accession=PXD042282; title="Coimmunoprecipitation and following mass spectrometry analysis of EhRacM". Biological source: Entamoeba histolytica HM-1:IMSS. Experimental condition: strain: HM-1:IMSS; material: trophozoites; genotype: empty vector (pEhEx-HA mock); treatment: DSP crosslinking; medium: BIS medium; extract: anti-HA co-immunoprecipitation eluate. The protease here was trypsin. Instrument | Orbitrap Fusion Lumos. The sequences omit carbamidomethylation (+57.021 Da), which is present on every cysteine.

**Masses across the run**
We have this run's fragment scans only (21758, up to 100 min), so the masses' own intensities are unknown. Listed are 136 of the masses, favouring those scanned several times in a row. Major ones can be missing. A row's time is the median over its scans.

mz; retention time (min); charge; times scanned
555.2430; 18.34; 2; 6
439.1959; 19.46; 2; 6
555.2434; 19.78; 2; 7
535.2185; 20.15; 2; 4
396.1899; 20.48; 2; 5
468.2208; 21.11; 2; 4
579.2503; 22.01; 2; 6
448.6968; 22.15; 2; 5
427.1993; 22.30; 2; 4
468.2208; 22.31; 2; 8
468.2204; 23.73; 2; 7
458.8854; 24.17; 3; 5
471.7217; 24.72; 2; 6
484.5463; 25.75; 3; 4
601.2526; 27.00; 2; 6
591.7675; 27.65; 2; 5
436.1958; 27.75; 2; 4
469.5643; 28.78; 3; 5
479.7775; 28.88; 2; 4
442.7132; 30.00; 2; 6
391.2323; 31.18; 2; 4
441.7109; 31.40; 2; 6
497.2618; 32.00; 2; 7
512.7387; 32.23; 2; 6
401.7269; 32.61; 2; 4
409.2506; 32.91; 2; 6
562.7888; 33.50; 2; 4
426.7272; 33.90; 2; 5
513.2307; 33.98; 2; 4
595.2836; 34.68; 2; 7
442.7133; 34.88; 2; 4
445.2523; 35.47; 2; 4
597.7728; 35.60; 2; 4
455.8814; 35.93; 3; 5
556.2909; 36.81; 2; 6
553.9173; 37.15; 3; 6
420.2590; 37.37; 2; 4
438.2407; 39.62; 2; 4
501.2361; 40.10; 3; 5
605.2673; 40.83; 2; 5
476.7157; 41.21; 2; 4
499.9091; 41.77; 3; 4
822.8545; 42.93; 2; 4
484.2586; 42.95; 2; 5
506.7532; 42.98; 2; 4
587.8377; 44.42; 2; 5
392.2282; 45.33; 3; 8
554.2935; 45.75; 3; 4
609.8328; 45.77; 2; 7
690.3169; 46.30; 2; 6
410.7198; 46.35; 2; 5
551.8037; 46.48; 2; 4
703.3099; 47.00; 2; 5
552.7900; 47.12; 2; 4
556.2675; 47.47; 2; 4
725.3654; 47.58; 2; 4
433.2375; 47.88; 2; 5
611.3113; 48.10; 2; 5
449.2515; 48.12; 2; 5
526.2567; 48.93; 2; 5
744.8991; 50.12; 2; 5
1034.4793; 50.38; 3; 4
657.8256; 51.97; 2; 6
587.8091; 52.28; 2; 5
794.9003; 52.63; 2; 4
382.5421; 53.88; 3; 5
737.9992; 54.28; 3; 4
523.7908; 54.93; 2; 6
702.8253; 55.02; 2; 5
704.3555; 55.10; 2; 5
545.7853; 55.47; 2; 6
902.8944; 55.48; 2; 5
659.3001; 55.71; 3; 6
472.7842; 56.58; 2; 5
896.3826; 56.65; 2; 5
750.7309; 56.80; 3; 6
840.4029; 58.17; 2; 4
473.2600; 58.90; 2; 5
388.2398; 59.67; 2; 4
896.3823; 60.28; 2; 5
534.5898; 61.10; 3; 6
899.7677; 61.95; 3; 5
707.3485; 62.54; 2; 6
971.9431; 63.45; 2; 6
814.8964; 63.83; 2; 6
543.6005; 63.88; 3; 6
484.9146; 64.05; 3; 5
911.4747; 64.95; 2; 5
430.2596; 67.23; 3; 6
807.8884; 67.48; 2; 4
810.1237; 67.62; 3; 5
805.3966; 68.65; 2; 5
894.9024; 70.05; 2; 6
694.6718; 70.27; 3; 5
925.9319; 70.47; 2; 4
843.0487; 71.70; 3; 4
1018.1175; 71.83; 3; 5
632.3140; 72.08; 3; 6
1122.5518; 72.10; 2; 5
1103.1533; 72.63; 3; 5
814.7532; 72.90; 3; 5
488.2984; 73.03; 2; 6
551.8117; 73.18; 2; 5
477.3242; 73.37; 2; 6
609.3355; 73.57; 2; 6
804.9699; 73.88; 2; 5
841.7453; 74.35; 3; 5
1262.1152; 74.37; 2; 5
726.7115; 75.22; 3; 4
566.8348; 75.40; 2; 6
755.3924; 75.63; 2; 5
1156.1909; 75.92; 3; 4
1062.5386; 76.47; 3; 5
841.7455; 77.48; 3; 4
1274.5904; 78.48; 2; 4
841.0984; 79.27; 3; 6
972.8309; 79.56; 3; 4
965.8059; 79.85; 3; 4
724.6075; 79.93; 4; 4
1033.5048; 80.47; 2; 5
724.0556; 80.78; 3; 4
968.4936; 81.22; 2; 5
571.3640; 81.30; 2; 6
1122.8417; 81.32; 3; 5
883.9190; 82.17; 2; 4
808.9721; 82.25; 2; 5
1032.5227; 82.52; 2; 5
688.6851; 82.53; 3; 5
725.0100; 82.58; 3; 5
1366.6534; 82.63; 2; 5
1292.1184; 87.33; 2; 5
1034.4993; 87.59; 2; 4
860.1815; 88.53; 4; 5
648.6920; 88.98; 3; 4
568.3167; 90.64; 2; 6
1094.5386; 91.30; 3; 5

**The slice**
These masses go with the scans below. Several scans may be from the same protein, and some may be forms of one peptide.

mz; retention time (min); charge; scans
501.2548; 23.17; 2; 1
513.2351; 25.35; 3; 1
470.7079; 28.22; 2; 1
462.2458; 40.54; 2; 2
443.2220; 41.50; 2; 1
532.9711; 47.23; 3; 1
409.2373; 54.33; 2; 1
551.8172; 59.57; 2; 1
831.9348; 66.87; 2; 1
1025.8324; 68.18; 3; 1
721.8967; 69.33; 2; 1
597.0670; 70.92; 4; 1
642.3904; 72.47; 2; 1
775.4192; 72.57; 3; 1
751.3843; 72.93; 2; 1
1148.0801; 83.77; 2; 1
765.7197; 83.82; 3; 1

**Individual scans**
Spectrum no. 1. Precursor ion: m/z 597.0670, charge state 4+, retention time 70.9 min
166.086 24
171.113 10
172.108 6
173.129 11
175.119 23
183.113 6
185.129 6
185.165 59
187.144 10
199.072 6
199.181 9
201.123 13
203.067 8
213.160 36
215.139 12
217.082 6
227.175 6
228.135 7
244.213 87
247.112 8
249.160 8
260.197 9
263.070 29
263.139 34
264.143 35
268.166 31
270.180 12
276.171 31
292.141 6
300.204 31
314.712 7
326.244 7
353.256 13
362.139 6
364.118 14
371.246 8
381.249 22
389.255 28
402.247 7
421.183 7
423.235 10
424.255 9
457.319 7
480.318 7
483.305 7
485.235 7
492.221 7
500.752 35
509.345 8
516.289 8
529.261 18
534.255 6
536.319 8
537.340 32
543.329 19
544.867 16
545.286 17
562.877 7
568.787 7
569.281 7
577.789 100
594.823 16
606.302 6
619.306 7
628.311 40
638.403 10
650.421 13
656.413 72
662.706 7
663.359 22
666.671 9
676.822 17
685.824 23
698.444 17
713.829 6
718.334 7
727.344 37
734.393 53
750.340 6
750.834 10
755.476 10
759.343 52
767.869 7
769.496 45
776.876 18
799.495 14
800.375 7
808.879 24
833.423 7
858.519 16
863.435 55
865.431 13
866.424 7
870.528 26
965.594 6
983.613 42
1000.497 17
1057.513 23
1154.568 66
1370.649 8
Proposed sequence: FKIPGLLVM[Oxidation]DTPGHEAFNNLR (very high, 99%)
Identified fragments:
- 171.113: internal GL
- 175.119: y1
- 185.165: internal LV-28
- 199.072: internal DT-18
- 199.181: internal LL-28
- 213.160: internal LV
- 217.082: internal DT
- 227.175: internal LL
- 228.135: internal NL
- 247.112: internal VM[Oxidation]
- 263.070: internal M[Oxidation]D
- 268.166: internal IPG
- 276.171: b2
- 292.141: internal PGH
- 326.244: internal LLV
- 362.139: internal VM[Oxidation]D
- 364.118: internal M[Oxidation]DT
- 371.246: b3-18
- 381.249: internal IPGL
- 389.255: b3
- 402.247: y3
- 421.183: internal PGHE
- 480.318: internal PGLLV
- 492.221: internal PGHEA
- 500.752: y8^2
- 516.289: y4
- 529.261: y9^2
- 543.329: b5
- 568.787: y10-18^2
- 569.281: y10-17^2
- 577.789: y10^2
- 619.306: y11-18^2
- 628.311: y11^2
- 638.403: b6-18
- 656.413: b6
- 663.359: y5
- 676.822: y12-18^2
- 685.824: y12^2
- 727.344: y13-64^2
- 734.393: y6
- 750.340: y13-18^2
- 750.834: y13-17^2
- 759.343: y13^2
- 769.496: b7
- 776.876: y14-64^2
- 808.879: y14^2
- 863.435: y7
- 1000.497: y8
- 1057.513: y9
- 1154.568: y10
- 1370.649: y12

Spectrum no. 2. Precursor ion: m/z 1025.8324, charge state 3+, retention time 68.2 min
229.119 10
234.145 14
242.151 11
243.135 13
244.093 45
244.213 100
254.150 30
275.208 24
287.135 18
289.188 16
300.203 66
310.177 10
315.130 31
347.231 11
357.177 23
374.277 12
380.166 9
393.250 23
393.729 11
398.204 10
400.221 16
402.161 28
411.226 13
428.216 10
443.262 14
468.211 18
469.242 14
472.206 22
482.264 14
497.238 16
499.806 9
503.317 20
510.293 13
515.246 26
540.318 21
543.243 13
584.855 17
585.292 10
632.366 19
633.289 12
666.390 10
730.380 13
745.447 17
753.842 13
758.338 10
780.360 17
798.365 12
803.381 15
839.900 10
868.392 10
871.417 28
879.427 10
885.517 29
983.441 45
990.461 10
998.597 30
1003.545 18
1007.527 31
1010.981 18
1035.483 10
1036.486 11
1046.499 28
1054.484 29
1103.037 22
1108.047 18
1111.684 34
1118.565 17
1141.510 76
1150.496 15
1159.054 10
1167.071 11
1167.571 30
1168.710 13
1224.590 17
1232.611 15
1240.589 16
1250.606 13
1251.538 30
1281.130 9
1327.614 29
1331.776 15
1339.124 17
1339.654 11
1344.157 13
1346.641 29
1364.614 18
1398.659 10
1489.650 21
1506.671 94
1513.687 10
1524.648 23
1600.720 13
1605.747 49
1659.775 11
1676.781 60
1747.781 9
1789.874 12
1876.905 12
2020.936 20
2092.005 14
Proposed sequence: ISAQDLDGAIAGSSIAVCNNDEELEEVKK (very high, 99%)
Identified fragments:
- 242.151: internal GAI
- 244.093: internal DGA
- 254.150: b3-18
- 275.208: y2
- 287.135: internal SAQ
- 315.130: internal AQD
- 357.177: internal QDL
- 374.277: y3
- 400.221: b4
- 402.161: internal SAQD
- 428.216: internal AQDL
- 472.206: internal QDLD
- 497.238: b5-18
- 503.317: y4
- 515.246: b5
- 632.366: y5
- 745.447: y6
- 753.842: y12^2
- 803.381: y13^2
- 871.417: b9
- 1003.545: y8
- 1010.981: y18^2
- 1046.499: y19^2
- 1103.037: y20^2
- 1118.565: y9
- 1167.071: y22^2
- 1224.590: y23^2
- 1232.611: y10
- 1281.130: y24^2
- 1346.641: y11
- 1489.650: y12-17
- 1506.671: y12
- 1605.747: y13
- 1659.775: y14-17
- 1676.781: y14
- 1789.874: y15
- 1876.905: y16
- 2020.936: y18
- 2092.005: y19

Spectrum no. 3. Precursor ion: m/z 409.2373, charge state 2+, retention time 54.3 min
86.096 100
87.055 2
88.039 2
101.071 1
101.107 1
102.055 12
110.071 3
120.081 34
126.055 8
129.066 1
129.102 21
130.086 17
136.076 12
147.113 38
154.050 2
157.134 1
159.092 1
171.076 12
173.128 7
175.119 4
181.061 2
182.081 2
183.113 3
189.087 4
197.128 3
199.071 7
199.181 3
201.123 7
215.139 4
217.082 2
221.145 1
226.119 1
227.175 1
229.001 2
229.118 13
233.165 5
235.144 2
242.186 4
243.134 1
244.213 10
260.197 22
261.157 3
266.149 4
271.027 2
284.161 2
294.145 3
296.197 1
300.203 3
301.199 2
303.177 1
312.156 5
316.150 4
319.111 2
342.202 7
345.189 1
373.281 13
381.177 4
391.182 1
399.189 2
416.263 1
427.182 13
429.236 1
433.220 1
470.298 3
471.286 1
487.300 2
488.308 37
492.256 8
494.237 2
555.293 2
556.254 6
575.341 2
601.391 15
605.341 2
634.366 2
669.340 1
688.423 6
Proposed sequence: ESLDIIK (low, 45%); alternatively ESLDLLK (low, 45%)
The sequence fits with Ile and with Leu.
Identified fragments under the best match:
- 86.096: imm L/I
- 88.039: imm D
- 101.107: imm K
- 102.055: a1
- 129.102: y1-18
- 130.086: y1-17
- 147.113: y1
- 173.128: internal SL-28
- 183.113: internal SL-18
- 189.087: a2
- 199.071: b2-18
- 199.181: internal II-28
- 201.123: internal SL
- 217.082: b2
- 227.175: internal II
- 229.118: internal LD
- 242.186: y2-18
- 260.197: y2
- 301.199: y5^2
- 312.156: b3-18
- 316.150: internal SLD
- 342.202: internal LDI
- 373.281: y3
- 427.182: b4-18
- 429.236: internal SLDI
- 470.298: y4-18
- 471.286: y4-17
- 488.308: y4
- 601.391: y5
- 688.423: y6

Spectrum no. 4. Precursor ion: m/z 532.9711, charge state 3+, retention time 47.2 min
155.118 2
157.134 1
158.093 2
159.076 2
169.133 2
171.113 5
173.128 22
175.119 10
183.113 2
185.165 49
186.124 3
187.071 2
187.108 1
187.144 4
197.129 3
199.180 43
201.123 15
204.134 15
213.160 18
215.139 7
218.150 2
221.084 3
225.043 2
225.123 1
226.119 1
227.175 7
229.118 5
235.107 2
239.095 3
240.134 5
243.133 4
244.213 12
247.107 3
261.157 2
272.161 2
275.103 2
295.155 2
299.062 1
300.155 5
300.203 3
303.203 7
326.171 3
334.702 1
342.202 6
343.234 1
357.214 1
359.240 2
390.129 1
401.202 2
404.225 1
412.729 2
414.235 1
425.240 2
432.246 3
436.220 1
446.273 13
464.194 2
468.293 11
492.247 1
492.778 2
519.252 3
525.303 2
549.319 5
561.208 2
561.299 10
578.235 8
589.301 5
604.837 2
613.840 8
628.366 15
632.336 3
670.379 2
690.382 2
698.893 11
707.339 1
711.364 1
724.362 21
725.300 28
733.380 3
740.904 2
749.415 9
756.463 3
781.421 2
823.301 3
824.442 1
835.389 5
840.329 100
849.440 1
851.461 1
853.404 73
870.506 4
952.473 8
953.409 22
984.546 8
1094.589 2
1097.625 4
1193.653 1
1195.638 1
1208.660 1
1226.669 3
Proposed sequence: VTGIELNNKPVEVGK (very high, 99%)
Identified fragments:
- 173.128: a2
- 183.113: b2-18
- 186.124: y2-18
- 187.108: y2-17
- 201.123: b2
- 204.134: y2
- 240.134: b3-18
- 272.161: internal TGI
- 300.155: internal GIE
- 303.203: y3
- 326.171: internal PVE
- 401.202: internal TGIE
- 414.235: y4-18
- 425.240: internal PVEV
- 432.246: y4
- 492.778: y9^2
- 549.319: y10^2
- 604.837: y11-18^2
- 613.840: y11^2
- 628.366: y6
- 670.379: y12^2
- 690.382: y13-17^2
- 698.893: y13^2
- 740.904: y14-17^2
- 749.415: y14^2
- 756.463: y7
- 870.506: y8
- 984.546: y9
- 1097.625: y10
- 1208.660: y11-18
- 1226.669: y11
Further peaks fit a co-eluting peptide: LVEYDSALR, 2+, precursor 533.28. Ions: y1 175.119, b2 213.160, b3 342.202, y3 359.240, y4 446.273, y5 561.299, y6 724.362, y7 853.404, y8 952.473

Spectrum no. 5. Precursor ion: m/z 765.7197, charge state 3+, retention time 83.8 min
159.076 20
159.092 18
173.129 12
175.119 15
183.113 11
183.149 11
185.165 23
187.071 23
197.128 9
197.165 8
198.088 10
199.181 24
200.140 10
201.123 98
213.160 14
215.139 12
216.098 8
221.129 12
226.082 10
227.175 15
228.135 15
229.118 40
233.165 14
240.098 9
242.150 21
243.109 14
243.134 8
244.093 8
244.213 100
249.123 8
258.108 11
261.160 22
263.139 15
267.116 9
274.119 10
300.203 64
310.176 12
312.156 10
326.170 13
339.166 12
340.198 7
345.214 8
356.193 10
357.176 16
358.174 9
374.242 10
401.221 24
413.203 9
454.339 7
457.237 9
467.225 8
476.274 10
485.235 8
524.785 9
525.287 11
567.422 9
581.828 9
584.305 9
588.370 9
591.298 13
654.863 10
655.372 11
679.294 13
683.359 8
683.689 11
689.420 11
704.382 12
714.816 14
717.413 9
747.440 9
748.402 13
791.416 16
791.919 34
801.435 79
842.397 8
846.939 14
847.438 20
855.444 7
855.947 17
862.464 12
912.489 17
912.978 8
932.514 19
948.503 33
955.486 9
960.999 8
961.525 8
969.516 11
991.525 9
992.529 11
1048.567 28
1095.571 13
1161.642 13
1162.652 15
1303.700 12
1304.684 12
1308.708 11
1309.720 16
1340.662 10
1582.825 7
Proposed sequence: GEAGGITQQIGSTFFPLDSIEK (very high, 99%)
Identified fragments:
- 159.076: a2
- 187.071: b2
- 228.135: internal GGI
- 240.098: b3-18
- 258.108: b3
- 326.170: internal PLD
- 358.174: internal TQQ
- 401.221: y7^2
- 413.203: internal PLDS
- 457.237: a6
- 467.225: b6-18
- 476.274: y4
- 485.235: b6
- 591.298: y5
- 704.382: y6
- 791.416: y14^2
- 801.435: y7
- 842.397: b9
- 855.444: y15^2
- 948.503: y8
- 955.486: b10
- 1095.571: y9
- 1340.662: y12

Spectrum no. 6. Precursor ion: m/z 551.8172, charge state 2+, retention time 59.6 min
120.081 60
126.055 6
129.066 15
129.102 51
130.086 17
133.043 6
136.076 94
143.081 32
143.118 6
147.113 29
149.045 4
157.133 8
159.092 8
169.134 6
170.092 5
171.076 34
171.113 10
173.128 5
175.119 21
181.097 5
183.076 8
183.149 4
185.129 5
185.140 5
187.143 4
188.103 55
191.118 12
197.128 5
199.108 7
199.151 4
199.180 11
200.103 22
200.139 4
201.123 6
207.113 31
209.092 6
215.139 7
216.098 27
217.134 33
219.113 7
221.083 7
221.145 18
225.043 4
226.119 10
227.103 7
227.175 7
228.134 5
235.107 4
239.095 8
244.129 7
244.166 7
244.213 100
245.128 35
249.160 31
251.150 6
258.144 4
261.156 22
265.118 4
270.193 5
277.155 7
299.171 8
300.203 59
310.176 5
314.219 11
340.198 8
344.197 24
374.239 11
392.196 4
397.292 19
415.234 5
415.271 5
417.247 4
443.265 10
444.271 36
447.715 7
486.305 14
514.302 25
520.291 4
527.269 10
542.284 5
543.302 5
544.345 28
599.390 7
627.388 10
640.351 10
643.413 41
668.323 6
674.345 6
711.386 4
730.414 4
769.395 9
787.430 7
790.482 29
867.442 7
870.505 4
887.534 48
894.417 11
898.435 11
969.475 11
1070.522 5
Proposed sequence: NTPFVVALNK (very high, 99%)
Identified fragments:
- 120.081: imm F
- 129.102: y1-18
- 130.086: y1-17
- 147.113: y1
- 188.103: a2
- 216.098: b2
- 244.129: y2-17
- 261.156: y2
- 299.171: internal ALN
- 344.197: internal PFV
- 374.239: y3
- 417.247: internal FVVA
- 443.265: internal PFVV
- 444.271: y8^2
- 514.302: internal PFVVA
- 543.302: precursor-17^2
- 544.345: y5
- 627.388: internal PFVVAL
- 640.351: b6-18
- 643.413: y6
- 711.386: b7-18
- 790.482: y7
- 870.505: y8-17
- 887.534: y8

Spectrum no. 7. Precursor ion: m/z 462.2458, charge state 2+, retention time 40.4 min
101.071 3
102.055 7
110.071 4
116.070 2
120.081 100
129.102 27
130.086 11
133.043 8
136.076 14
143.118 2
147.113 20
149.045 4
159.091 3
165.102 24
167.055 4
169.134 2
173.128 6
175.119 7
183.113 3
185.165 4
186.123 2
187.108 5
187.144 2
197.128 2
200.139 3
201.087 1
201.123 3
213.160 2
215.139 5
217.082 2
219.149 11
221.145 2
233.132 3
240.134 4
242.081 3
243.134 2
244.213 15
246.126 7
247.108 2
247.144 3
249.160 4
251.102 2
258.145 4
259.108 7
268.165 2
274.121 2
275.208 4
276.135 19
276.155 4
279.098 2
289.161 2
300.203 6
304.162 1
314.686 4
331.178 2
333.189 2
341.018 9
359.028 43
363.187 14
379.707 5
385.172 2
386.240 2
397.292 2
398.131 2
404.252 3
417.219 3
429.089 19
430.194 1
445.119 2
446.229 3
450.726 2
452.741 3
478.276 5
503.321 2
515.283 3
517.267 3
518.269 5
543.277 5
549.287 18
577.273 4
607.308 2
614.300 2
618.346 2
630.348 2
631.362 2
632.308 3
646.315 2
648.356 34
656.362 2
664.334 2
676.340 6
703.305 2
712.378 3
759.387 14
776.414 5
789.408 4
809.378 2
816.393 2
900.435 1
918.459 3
Proposed sequence: FQVSVSEK (very high, 99%)
Identified fragments:
- 101.071: imm Q
- 102.055: imm E
- 120.081: imm F
- 129.102: y1-18
- 130.086: y1-17
- 147.113: y1
- 258.145: y2-18
- 259.108: b2-17
- 276.135: b2
- 276.155: y2
- 363.187: y3
- 379.707: y7-18^2
- 549.287: y5
- 630.348: y6-18
- 648.356: y6
- 759.387: y7-17
- 776.414: y7

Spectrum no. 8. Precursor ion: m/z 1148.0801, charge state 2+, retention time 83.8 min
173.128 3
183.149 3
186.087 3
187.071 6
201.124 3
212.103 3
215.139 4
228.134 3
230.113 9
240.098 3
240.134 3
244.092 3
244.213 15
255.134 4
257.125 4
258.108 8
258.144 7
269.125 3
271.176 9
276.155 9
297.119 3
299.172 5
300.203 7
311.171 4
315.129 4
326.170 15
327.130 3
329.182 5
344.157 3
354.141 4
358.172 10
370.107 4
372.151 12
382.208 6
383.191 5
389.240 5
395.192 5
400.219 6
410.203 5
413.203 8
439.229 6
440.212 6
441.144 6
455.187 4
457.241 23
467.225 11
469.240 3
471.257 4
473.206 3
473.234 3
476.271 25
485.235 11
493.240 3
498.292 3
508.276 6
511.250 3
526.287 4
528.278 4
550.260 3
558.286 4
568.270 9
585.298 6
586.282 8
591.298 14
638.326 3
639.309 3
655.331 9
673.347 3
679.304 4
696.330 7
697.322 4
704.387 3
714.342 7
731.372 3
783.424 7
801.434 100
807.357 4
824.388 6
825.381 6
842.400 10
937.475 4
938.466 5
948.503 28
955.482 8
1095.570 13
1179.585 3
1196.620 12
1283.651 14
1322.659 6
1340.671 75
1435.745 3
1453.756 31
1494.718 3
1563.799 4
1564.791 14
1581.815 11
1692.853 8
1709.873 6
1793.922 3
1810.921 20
Same neutral mass as scan 5, at another charge and at about the same time. Recurring here: that scan's b10, y4, y5, y6, y7, y8, y9 and y12.
Proposed sequence: GEAGGITQQIGSTFFPLDSIEK (very high, 99%)
Identified fragments:
- 173.128: internal SI-28
- 186.087: internal AGG
- 187.071: b2
- 201.124: internal SI
- 215.139: internal IT
- 228.134: internal GGI
- 230.113: a3
- 240.098: b3-18
- 257.125: internal QQ
- 258.108: b3
- 258.144: y2-18
- 276.155: y2
- 297.119: b4-18
- 299.172: internal QIG
- 315.129: b4
- 326.170: internal PLD
- 329.182: internal GGIT
- 344.157: a5
- 354.141: b5-18
- 358.172: internal TQQ
- 372.151: b5
- 389.240: y3
- 400.219: internal GITQ
- 413.203: internal PLDS
- 457.241: a6
- 467.225: b6-18
- 471.257: internal ITQQ
- 476.271: y4
- 485.235: b6
- 493.240: internal TFFP
- 526.287: internal PLDSI
- 558.286: a7
- 568.270: b7-18
- 586.282: b7
- 591.298: y5
- 655.331: internal PLDSIE
- 696.330: b8-18
- 704.387: y6
- 714.342: b8
- 783.424: y7-18
- 801.434: y7
- 824.388: b9-18
- 825.381: b9-17
- 842.400: b9
- 937.475: b10-18
- 948.503: y8
- 955.482: b10
- 1095.570: y9
- 1179.585: y10-17
- 1196.620: y10
- 1283.651: y11
- 1322.659: y12-18
- 1340.671: y12
- 1435.745: y13-18
- 1453.756: y13
- 1494.718: b15
- 1563.799: y14-18
- 1564.791: y14-17
- 1581.815: y14
- 1692.853: y15-17
- 1709.873: y15
- 1810.921: y16

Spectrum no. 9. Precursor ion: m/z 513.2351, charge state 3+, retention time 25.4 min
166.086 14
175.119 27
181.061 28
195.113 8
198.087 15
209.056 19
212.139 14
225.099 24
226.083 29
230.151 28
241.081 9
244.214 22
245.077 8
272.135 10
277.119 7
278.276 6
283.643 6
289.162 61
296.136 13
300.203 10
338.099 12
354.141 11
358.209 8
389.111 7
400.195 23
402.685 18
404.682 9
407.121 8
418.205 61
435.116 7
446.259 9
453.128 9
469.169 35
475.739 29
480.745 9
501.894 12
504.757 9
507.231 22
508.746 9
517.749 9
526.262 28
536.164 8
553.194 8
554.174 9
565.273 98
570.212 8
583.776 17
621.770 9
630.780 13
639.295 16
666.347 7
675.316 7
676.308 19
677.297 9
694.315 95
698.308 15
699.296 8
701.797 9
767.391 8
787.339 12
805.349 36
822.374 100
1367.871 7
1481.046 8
Proposed sequence: QNEDTKQEFENR (very high, 99%)
Identified fragments:
- 175.119: y1
- 212.139: internal TK-18
- 225.099: b2-18
- 226.083: b2-17
- 230.151: internal TK
- 245.077: internal ED
- 272.135: y2-17
- 277.119: internal EF
- 289.162: y2
- 354.141: b3-18
- 358.209: internal TKQ
- 400.195: y3-18
- 402.685: y6-18^2
- 418.205: y3
- 469.169: b4-18
- 475.739: y7^2
- 507.231: precursor-18^3
- 517.749: y8-17^2
- 526.262: y8^2
- 565.273: y4
- 570.212: b5-18
- 583.776: y9^2
- 639.295: y10-18^2
- 676.308: y5-18
- 694.315: y5
- 698.308: b6-18
- 699.296: b6-17
- 805.349: y6-17
- 822.374: y6

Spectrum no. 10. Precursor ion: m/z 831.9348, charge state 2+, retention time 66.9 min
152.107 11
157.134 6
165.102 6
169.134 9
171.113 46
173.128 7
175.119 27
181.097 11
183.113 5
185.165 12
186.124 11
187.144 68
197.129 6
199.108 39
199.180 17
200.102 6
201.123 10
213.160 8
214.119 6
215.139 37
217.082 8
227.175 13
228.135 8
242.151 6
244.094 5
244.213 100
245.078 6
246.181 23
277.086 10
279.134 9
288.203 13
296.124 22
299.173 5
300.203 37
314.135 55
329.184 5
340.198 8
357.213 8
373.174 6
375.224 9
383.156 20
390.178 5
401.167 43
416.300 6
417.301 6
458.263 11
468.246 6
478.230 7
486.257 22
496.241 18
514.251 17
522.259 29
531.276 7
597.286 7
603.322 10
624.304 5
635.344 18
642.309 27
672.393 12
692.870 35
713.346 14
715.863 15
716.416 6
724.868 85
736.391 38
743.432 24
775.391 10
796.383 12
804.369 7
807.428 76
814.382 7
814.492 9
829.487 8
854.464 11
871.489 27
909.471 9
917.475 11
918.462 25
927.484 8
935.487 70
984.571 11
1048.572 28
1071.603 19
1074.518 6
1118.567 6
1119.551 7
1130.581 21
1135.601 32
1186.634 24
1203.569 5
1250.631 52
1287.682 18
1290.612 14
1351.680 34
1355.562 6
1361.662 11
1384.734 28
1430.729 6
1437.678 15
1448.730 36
Proposed sequence: LTPTDSLQATIM[Oxidation]EVK (very high, 99%)
Identified fragments:
- 171.113: internal TP-28
- 173.128: internal SL-28
- 181.097: internal TP-18
- 183.113: internal SL-18
- 187.144: a2
- 197.129: b2-18
- 199.108: internal TP
- 200.102: internal QA
- 201.123: internal SL
- 215.139: b2
- 217.082: internal TD
- 242.151: internal LQ
- 246.181: y2
- 277.086: internal M[Oxidation]E
- 296.124: internal PTD-18
- 314.135: internal PTD
- 329.184: internal SLQ
- 357.213: y3-18
- 375.224: y3
- 401.167: internal PTDS
- 458.263: y4-64
- 468.246: y8^2
- 514.251: internal PTDSL
- 522.259: y4
- 597.286: b6-18
- 635.344: y5
- 642.309: internal PTDSLQ
- 672.393: y6-64
- 692.870: y13-64^2
- 715.863: y13-18^2
- 724.868: y13^2
- 736.391: y6
- 743.432: y7-64
- 775.391: y14^2
- 807.428: y7
- 871.489: y8-64
- 909.471: b9-18
- 917.475: y8-18
- 918.462: y8-17
- 927.484: b9
- 935.487: y8
- 984.571: y9-64
- 1048.572: y9
- 1071.603: y10-64
- 1118.567: y10-17
- 1135.601: y10
- 1186.634: y11-64
- 1250.631: y11
- 1287.682: y12-64
- 1351.680: y12
- 1384.734: y13-64
- 1430.729: y13-18
- 1448.730: y13

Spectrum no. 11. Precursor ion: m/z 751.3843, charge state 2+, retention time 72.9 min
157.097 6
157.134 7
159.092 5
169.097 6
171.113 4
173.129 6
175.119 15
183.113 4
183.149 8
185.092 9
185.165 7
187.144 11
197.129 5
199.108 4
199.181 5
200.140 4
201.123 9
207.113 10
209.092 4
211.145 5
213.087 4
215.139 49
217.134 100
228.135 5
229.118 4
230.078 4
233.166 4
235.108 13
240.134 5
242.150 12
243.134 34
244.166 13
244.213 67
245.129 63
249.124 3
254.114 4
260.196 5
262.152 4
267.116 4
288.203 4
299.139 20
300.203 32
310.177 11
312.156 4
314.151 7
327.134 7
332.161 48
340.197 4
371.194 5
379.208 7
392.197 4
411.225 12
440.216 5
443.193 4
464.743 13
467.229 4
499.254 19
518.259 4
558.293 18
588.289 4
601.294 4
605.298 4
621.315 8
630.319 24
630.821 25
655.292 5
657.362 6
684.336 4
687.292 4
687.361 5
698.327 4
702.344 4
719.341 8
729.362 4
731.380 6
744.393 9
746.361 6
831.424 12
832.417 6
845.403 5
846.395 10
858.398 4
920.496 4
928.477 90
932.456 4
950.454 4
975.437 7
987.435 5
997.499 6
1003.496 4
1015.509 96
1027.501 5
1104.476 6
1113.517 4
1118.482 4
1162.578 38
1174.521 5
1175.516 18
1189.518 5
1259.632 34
Proposed sequence: IEPFSPSSVFTYK (very high, 99%)
Identified fragments:
- 215.139: a2
- 243.134: b2
- 310.177: y2
- 314.151: internal PFS-18
- 332.161: internal PFS
- 371.194: internal PSSV
- 411.225: y3
- 464.743: y8^2
- 499.254: y9-18^2
- 518.259: internal PSSVF
- 558.293: y4
- 621.315: y11-18^2
- 630.319: y11^2
- 630.821: y11^2 iso1
- 657.362: y5
- 744.393: y6
- 831.424: y7
- 845.403: b8
- 928.477: y8
- 997.499: y9-18
- 1015.509: y9
- 1162.578: y10
- 1259.632: y11

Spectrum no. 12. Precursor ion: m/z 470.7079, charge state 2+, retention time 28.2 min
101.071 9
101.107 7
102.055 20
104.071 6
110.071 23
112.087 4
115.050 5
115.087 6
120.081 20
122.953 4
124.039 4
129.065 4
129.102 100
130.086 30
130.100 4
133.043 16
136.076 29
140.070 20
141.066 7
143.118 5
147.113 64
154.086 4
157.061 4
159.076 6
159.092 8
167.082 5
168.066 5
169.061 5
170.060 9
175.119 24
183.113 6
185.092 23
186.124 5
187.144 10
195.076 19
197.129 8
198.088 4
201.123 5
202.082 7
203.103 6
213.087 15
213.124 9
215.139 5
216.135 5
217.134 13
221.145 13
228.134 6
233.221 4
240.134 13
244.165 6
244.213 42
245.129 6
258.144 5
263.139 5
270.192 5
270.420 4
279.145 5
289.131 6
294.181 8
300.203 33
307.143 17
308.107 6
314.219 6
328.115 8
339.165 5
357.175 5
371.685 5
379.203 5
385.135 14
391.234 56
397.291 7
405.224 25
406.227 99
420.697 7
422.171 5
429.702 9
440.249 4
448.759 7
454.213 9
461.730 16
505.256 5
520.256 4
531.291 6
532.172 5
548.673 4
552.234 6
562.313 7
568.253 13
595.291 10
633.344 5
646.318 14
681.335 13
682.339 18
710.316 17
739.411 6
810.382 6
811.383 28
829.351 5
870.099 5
Proposed sequence: ETDGM[Oxidation]PFK (high, 90%)
Identified fragments:
- 101.107: imm K
- 102.055: a1
- 120.081: imm F
- 129.102: y1-18
- 130.086: y1-17
- 147.113: y1
- 203.103: a2
- 213.087: b2-18
- 294.181: y2
- 328.115: b3-18
- 385.135: b4-18
- 391.234: y3
- 520.256: y4-18
- 531.291: y5-64
- 532.172: b5-18
- 595.291: y5
- 646.318: y6-64
- 710.316: y6
Further peaks fit a co-eluting peptide: KEINFCK, 2+, precursor 469.74. Ions: b2 258.144, y2 307.143, y3 454.213, y4 568.253, y5 681.335, y6 810.382

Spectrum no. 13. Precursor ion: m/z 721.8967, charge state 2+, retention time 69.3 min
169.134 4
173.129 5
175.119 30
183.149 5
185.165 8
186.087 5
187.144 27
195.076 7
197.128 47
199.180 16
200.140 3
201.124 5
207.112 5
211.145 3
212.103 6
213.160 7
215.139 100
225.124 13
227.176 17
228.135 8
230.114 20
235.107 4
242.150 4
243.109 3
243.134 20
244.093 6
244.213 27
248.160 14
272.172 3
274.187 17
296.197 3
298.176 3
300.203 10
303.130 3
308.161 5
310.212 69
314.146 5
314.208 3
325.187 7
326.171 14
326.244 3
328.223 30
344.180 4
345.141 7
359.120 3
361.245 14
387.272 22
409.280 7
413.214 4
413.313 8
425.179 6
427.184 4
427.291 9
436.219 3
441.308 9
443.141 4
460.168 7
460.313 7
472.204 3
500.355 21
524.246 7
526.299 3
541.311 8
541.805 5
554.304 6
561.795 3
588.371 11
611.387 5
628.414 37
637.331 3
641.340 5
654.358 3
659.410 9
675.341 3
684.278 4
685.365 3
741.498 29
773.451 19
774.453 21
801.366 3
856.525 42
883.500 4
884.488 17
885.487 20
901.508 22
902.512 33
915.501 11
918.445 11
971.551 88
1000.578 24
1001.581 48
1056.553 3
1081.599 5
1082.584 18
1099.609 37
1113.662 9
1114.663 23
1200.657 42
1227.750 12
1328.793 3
Proposed sequence: ELTQDDIQLLVR (very high, 99%)
Identified fragments:
- 175.119: y1
- 185.165: internal LV-28
- 199.180: internal LL-28
- 212.103: internal TQ-18
- 213.160: internal LV
- 215.139: a2
- 225.124: b2-18
- 227.176: internal LL
- 230.114: internal TQ
- 242.150: internal IQ
- 243.134: b2
- 244.093: internal QD
- 274.187: y2
- 326.171: b3-18
- 326.244: internal LLV
- 344.180: b3
- 345.141: internal TQD
- 359.120: internal QDD
- 387.272: y3
- 460.168: internal TQDD
- 472.204: internal QDDI
- 500.355: y4
- 611.387: y5-17
- 628.414: y5
- 684.278: b6-18
- 741.498: y6
- 856.525: y7
- 971.551: y8
- 1081.599: y9-18
- 1082.584: y9-17
- 1099.609: y9
- 1200.657: y10
Further peaks fit a co-eluting peptide: ITLLVQNAGAVLTK, 2+, precursor 720.94. Ions: y2 248.160, b3 328.223, y3 361.245, b4 441.308, y4 460.313, y6 588.371, y7 659.410, y8 773.451, y9 901.508, y10 1000.578, y11 1113.662

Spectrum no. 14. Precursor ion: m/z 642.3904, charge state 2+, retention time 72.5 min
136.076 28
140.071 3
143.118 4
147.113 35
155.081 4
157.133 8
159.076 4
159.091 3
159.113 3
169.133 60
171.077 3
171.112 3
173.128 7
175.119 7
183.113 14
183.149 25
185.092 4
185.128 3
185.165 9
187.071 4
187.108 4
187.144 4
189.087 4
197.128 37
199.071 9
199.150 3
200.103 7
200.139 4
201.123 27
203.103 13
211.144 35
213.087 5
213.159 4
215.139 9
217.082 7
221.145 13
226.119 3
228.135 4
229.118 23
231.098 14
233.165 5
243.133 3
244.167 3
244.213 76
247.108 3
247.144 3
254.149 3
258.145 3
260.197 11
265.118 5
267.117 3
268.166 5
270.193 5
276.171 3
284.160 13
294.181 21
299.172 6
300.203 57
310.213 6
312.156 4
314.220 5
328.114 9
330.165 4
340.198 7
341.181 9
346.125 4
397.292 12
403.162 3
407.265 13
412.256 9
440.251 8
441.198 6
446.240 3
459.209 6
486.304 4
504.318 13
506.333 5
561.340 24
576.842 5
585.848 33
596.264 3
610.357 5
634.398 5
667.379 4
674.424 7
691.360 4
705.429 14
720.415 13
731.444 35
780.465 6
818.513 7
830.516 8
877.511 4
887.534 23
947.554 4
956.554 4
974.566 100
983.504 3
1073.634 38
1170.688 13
Proposed sequence: IPVSGVGLGPIFK (very high, 99%)
Identified fragments:
- 147.113: y1
- 183.149: a2
- 211.144: b2
- 228.135: internal GLG
- 268.166: internal LGP
- 276.171: y2-18
- 284.160: internal PVS
- 294.181: y2
- 310.213: b3
- 341.181: internal PVSG
- 407.265: y3
- 440.251: internal PVSGV
- 486.304: y4-18
- 504.318: y4
- 561.340: y5
- 576.842: y12-18^2
- 585.848: y12^2
- 610.357: b7
- 674.424: y6
- 705.429: b8-18
- 731.444: y7
- 780.465: b9
- 830.516: y8
- 877.511: b10
- 887.534: y9
- 956.554: y10-18
- 974.566: y10
- 1073.634: y11
- 1170.688: y12

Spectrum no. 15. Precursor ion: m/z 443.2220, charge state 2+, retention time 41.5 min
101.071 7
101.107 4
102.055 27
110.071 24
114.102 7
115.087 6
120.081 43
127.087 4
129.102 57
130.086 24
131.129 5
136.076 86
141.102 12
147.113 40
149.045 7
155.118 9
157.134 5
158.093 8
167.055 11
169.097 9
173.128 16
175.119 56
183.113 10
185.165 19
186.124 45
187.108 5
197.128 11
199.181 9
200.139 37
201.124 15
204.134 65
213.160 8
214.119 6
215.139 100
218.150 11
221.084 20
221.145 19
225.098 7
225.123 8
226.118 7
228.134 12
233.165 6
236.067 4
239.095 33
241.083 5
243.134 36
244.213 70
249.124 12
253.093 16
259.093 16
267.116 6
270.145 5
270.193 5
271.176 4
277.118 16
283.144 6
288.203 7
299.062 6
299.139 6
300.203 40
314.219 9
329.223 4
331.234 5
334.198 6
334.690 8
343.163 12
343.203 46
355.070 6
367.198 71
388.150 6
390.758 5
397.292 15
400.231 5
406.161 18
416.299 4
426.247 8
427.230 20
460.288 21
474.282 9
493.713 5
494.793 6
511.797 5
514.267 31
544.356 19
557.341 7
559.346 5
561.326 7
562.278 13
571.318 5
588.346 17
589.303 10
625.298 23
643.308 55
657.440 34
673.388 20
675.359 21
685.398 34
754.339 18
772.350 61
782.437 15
Proposed sequence: LEEFYGK (very high, 98%)
Identified fragments:
- 101.107: imm K
- 102.055: imm E
- 120.081: imm F
- 129.102: y1-18
- 130.086: y1-17
- 136.076: imm Y
- 147.113: y1
- 186.124: y2-18
- 187.108: y2-17
- 204.134: y2
- 215.139: a2
- 225.123: b2-18
- 243.134: b2
- 249.124: y4-17^2
- 367.198: y3
- 388.150: internal EEF-18
- 406.161: internal EEF
- 514.267: y4
- 625.298: y5-18
- 643.308: y5
- 754.339: y6-18
- 772.350: y6

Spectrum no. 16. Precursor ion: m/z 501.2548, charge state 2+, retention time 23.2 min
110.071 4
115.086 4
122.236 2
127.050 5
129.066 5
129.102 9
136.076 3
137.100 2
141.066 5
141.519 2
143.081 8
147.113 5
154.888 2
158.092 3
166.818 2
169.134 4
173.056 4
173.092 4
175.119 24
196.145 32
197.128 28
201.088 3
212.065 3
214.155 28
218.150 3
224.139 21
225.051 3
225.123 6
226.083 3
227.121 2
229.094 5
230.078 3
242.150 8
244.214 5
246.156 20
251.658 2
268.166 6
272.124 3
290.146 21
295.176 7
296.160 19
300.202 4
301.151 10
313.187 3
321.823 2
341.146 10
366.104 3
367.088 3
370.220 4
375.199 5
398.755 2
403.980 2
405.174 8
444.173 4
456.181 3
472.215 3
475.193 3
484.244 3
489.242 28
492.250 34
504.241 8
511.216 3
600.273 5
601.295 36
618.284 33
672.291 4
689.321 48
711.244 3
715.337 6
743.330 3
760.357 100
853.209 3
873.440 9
Proposed sequence: QLAAENEAR (very high, 99%)
Identified fragments:
- 115.086: internal AA-28
- 143.081: internal AA
- 158.092: y1-17
- 173.092: internal AE-28
- 175.119: y1
- 201.088: internal AE
- 214.155: a2
- 224.139: b2-18
- 225.123: b2-17
- 242.150: b2
- 246.156: y2
- 272.124: internal AAE
- 295.176: b3-18
- 296.160: b3-17
- 313.187: b3
- 375.199: y3
- 444.173: internal AENE
- 472.215: y4-17
- 489.242: y4
- 492.250: precursor-18^2
- 600.273: y5-18
- 618.284: y5
- 672.291: y6-17
- 689.321: y6
- 743.330: y7-17
- 760.357: y7
- 873.440: y8

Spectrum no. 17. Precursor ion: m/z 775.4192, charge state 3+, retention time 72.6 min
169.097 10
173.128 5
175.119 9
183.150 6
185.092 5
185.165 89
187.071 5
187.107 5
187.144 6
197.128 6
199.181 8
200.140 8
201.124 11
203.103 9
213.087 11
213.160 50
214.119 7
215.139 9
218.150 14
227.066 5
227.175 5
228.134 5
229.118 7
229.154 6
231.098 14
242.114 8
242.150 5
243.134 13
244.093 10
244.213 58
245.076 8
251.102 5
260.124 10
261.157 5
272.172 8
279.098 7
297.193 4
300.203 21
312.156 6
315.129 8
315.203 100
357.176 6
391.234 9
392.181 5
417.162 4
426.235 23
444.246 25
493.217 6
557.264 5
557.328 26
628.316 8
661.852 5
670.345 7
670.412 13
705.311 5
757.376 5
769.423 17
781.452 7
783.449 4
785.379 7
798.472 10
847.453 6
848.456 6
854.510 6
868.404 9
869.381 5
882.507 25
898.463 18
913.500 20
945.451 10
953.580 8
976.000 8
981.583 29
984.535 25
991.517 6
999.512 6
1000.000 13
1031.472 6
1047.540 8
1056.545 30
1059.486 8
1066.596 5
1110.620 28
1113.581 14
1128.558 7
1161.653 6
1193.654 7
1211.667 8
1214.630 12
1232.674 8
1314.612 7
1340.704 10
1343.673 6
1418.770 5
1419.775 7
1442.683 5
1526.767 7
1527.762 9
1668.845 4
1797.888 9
Proposed sequence: VIIGDRDLVETEADQILEPAK (very high, 99%)
Identified fragments:
- 169.097: internal PA
- 185.165: a2
- 187.071: internal AD
- 199.181: internal II-28
- 200.140: y2-18
- 201.124: y2-17
- 203.103: internal ET-28
- 213.087: internal ET-18
- 213.160: b2
- 215.139: internal LE-28
- 218.150: y2
- 227.175: internal II
- 229.118: internal DL
- 231.098: internal ET
- 242.150: internal QI
- 243.134: internal LE
- 244.093: internal DQ
- 297.193: y3-18
- 315.129: internal ADQ
- 315.203: y3
- 357.176: internal DQI
- 417.162: internal TEAD
- 426.235: y4-18
- 444.246: y4
- 557.328: y5
- 661.852: b12-18^2
- 670.412: y6
- 769.423: b7
- 781.452: y7-17
- 798.472: y7
- 854.510: a8
- 882.507: b8
- 913.500: y8
- 953.580: a9
- 981.583: b9
- 984.535: y9
- 1000.000: y18^2
- 1047.540: y19-18^2
- 1056.545: y19^2
- 1110.620: b10
- 1113.581: y10
- 1193.654: b11-18
- 1211.667: b11
- 1214.630: y11
- 1340.704: b12
- 1343.673: y12
- 1526.767: b14
- 1527.762: b14 iso1

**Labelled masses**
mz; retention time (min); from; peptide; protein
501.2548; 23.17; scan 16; QLAAENEAR; Eukaryotic translation initiation factor 5B (C4LX06)
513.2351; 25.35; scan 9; QNEDTKQEFENR; Eukaryotic translation initiation factor 5B (C4LX06)
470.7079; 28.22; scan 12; ETDGM[Oxidation]PFK; Eukaryotic translation initiation factor 5B (C4LX06)
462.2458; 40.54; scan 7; FQVSVSEK; Eukaryotic translation initiation factor 5B (C4LX06)
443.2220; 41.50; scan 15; LEEFYGK; diphthine methyl ester synthase (C4LWZ7)
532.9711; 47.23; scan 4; VTGIELNNKPVEVGK; Eukaryotic translation initiation factor 5B (C4LX06)
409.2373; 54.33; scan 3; ESLDIIK (I or L uncertain); Eukaryotic translation initiation factor 5B (C4LX06)
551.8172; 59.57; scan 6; NTPFVVALNK; Eukaryotic translation initiation factor 5B (C4LX06)
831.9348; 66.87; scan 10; LTPTDSLQATIM[Oxidation]EVK; Eukaryotic translation initiation factor 5B (C4LX06)
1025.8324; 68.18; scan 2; ISAQDLDGAIAGSSIAVCNNDEELEEVKK; Eukaryotic translation initiation factor 5B (C4LX06)
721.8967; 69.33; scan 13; ELTQDDIQLLVR; Eukaryotic translation initiation factor 5B (C4LX06)
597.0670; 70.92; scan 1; FKIPGLLVM[Oxidation]DTPGHEAFNNLR; Eukaryotic translation initiation factor 5B (C4LX06)
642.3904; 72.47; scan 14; IPVSGVGLGPIFK; Eukaryotic translation initiation factor 5B (C4LX06)
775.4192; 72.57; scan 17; VIIGDRDLVETEADQILEPAK; diphthine methyl ester synthase (C4LWZ7)
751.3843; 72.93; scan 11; IEPFSPSSVFTYK; Eukaryotic translation initiation factor 5B (C4LX06)
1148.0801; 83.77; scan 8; GEAGGITQQIGSTFFPLDSIEK; Eukaryotic translation initiation factor 5B (C4LX06)
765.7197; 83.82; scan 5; GEAGGITQQIGSTFFPLDSIEK; Eukaryotic translation initiation factor 5B (C4LX06)

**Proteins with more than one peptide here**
- Scans 1, 2, 3, 4, 5, 6, 7, 8, 9, 10, 11, 12, 13, 14 and 16: 14 peptides of Eukaryotic translation initiation factor 5B (EHI_127340, C4LX06). These scans cover residues 42-50, 328-349, 362-382, 417-426, 435-442, 448-459, 519-533, 602-630, 639-646, 671-683, 808-822, 831-843, 859-865 and 871-882 of its 890 residues.
- Scans 15 and 17: 2 peptides of diphthine methyl ester synthase (EHI_127240, C4LWZ7). These scans cover residues 45-51 and 53-73 of its 271 residues.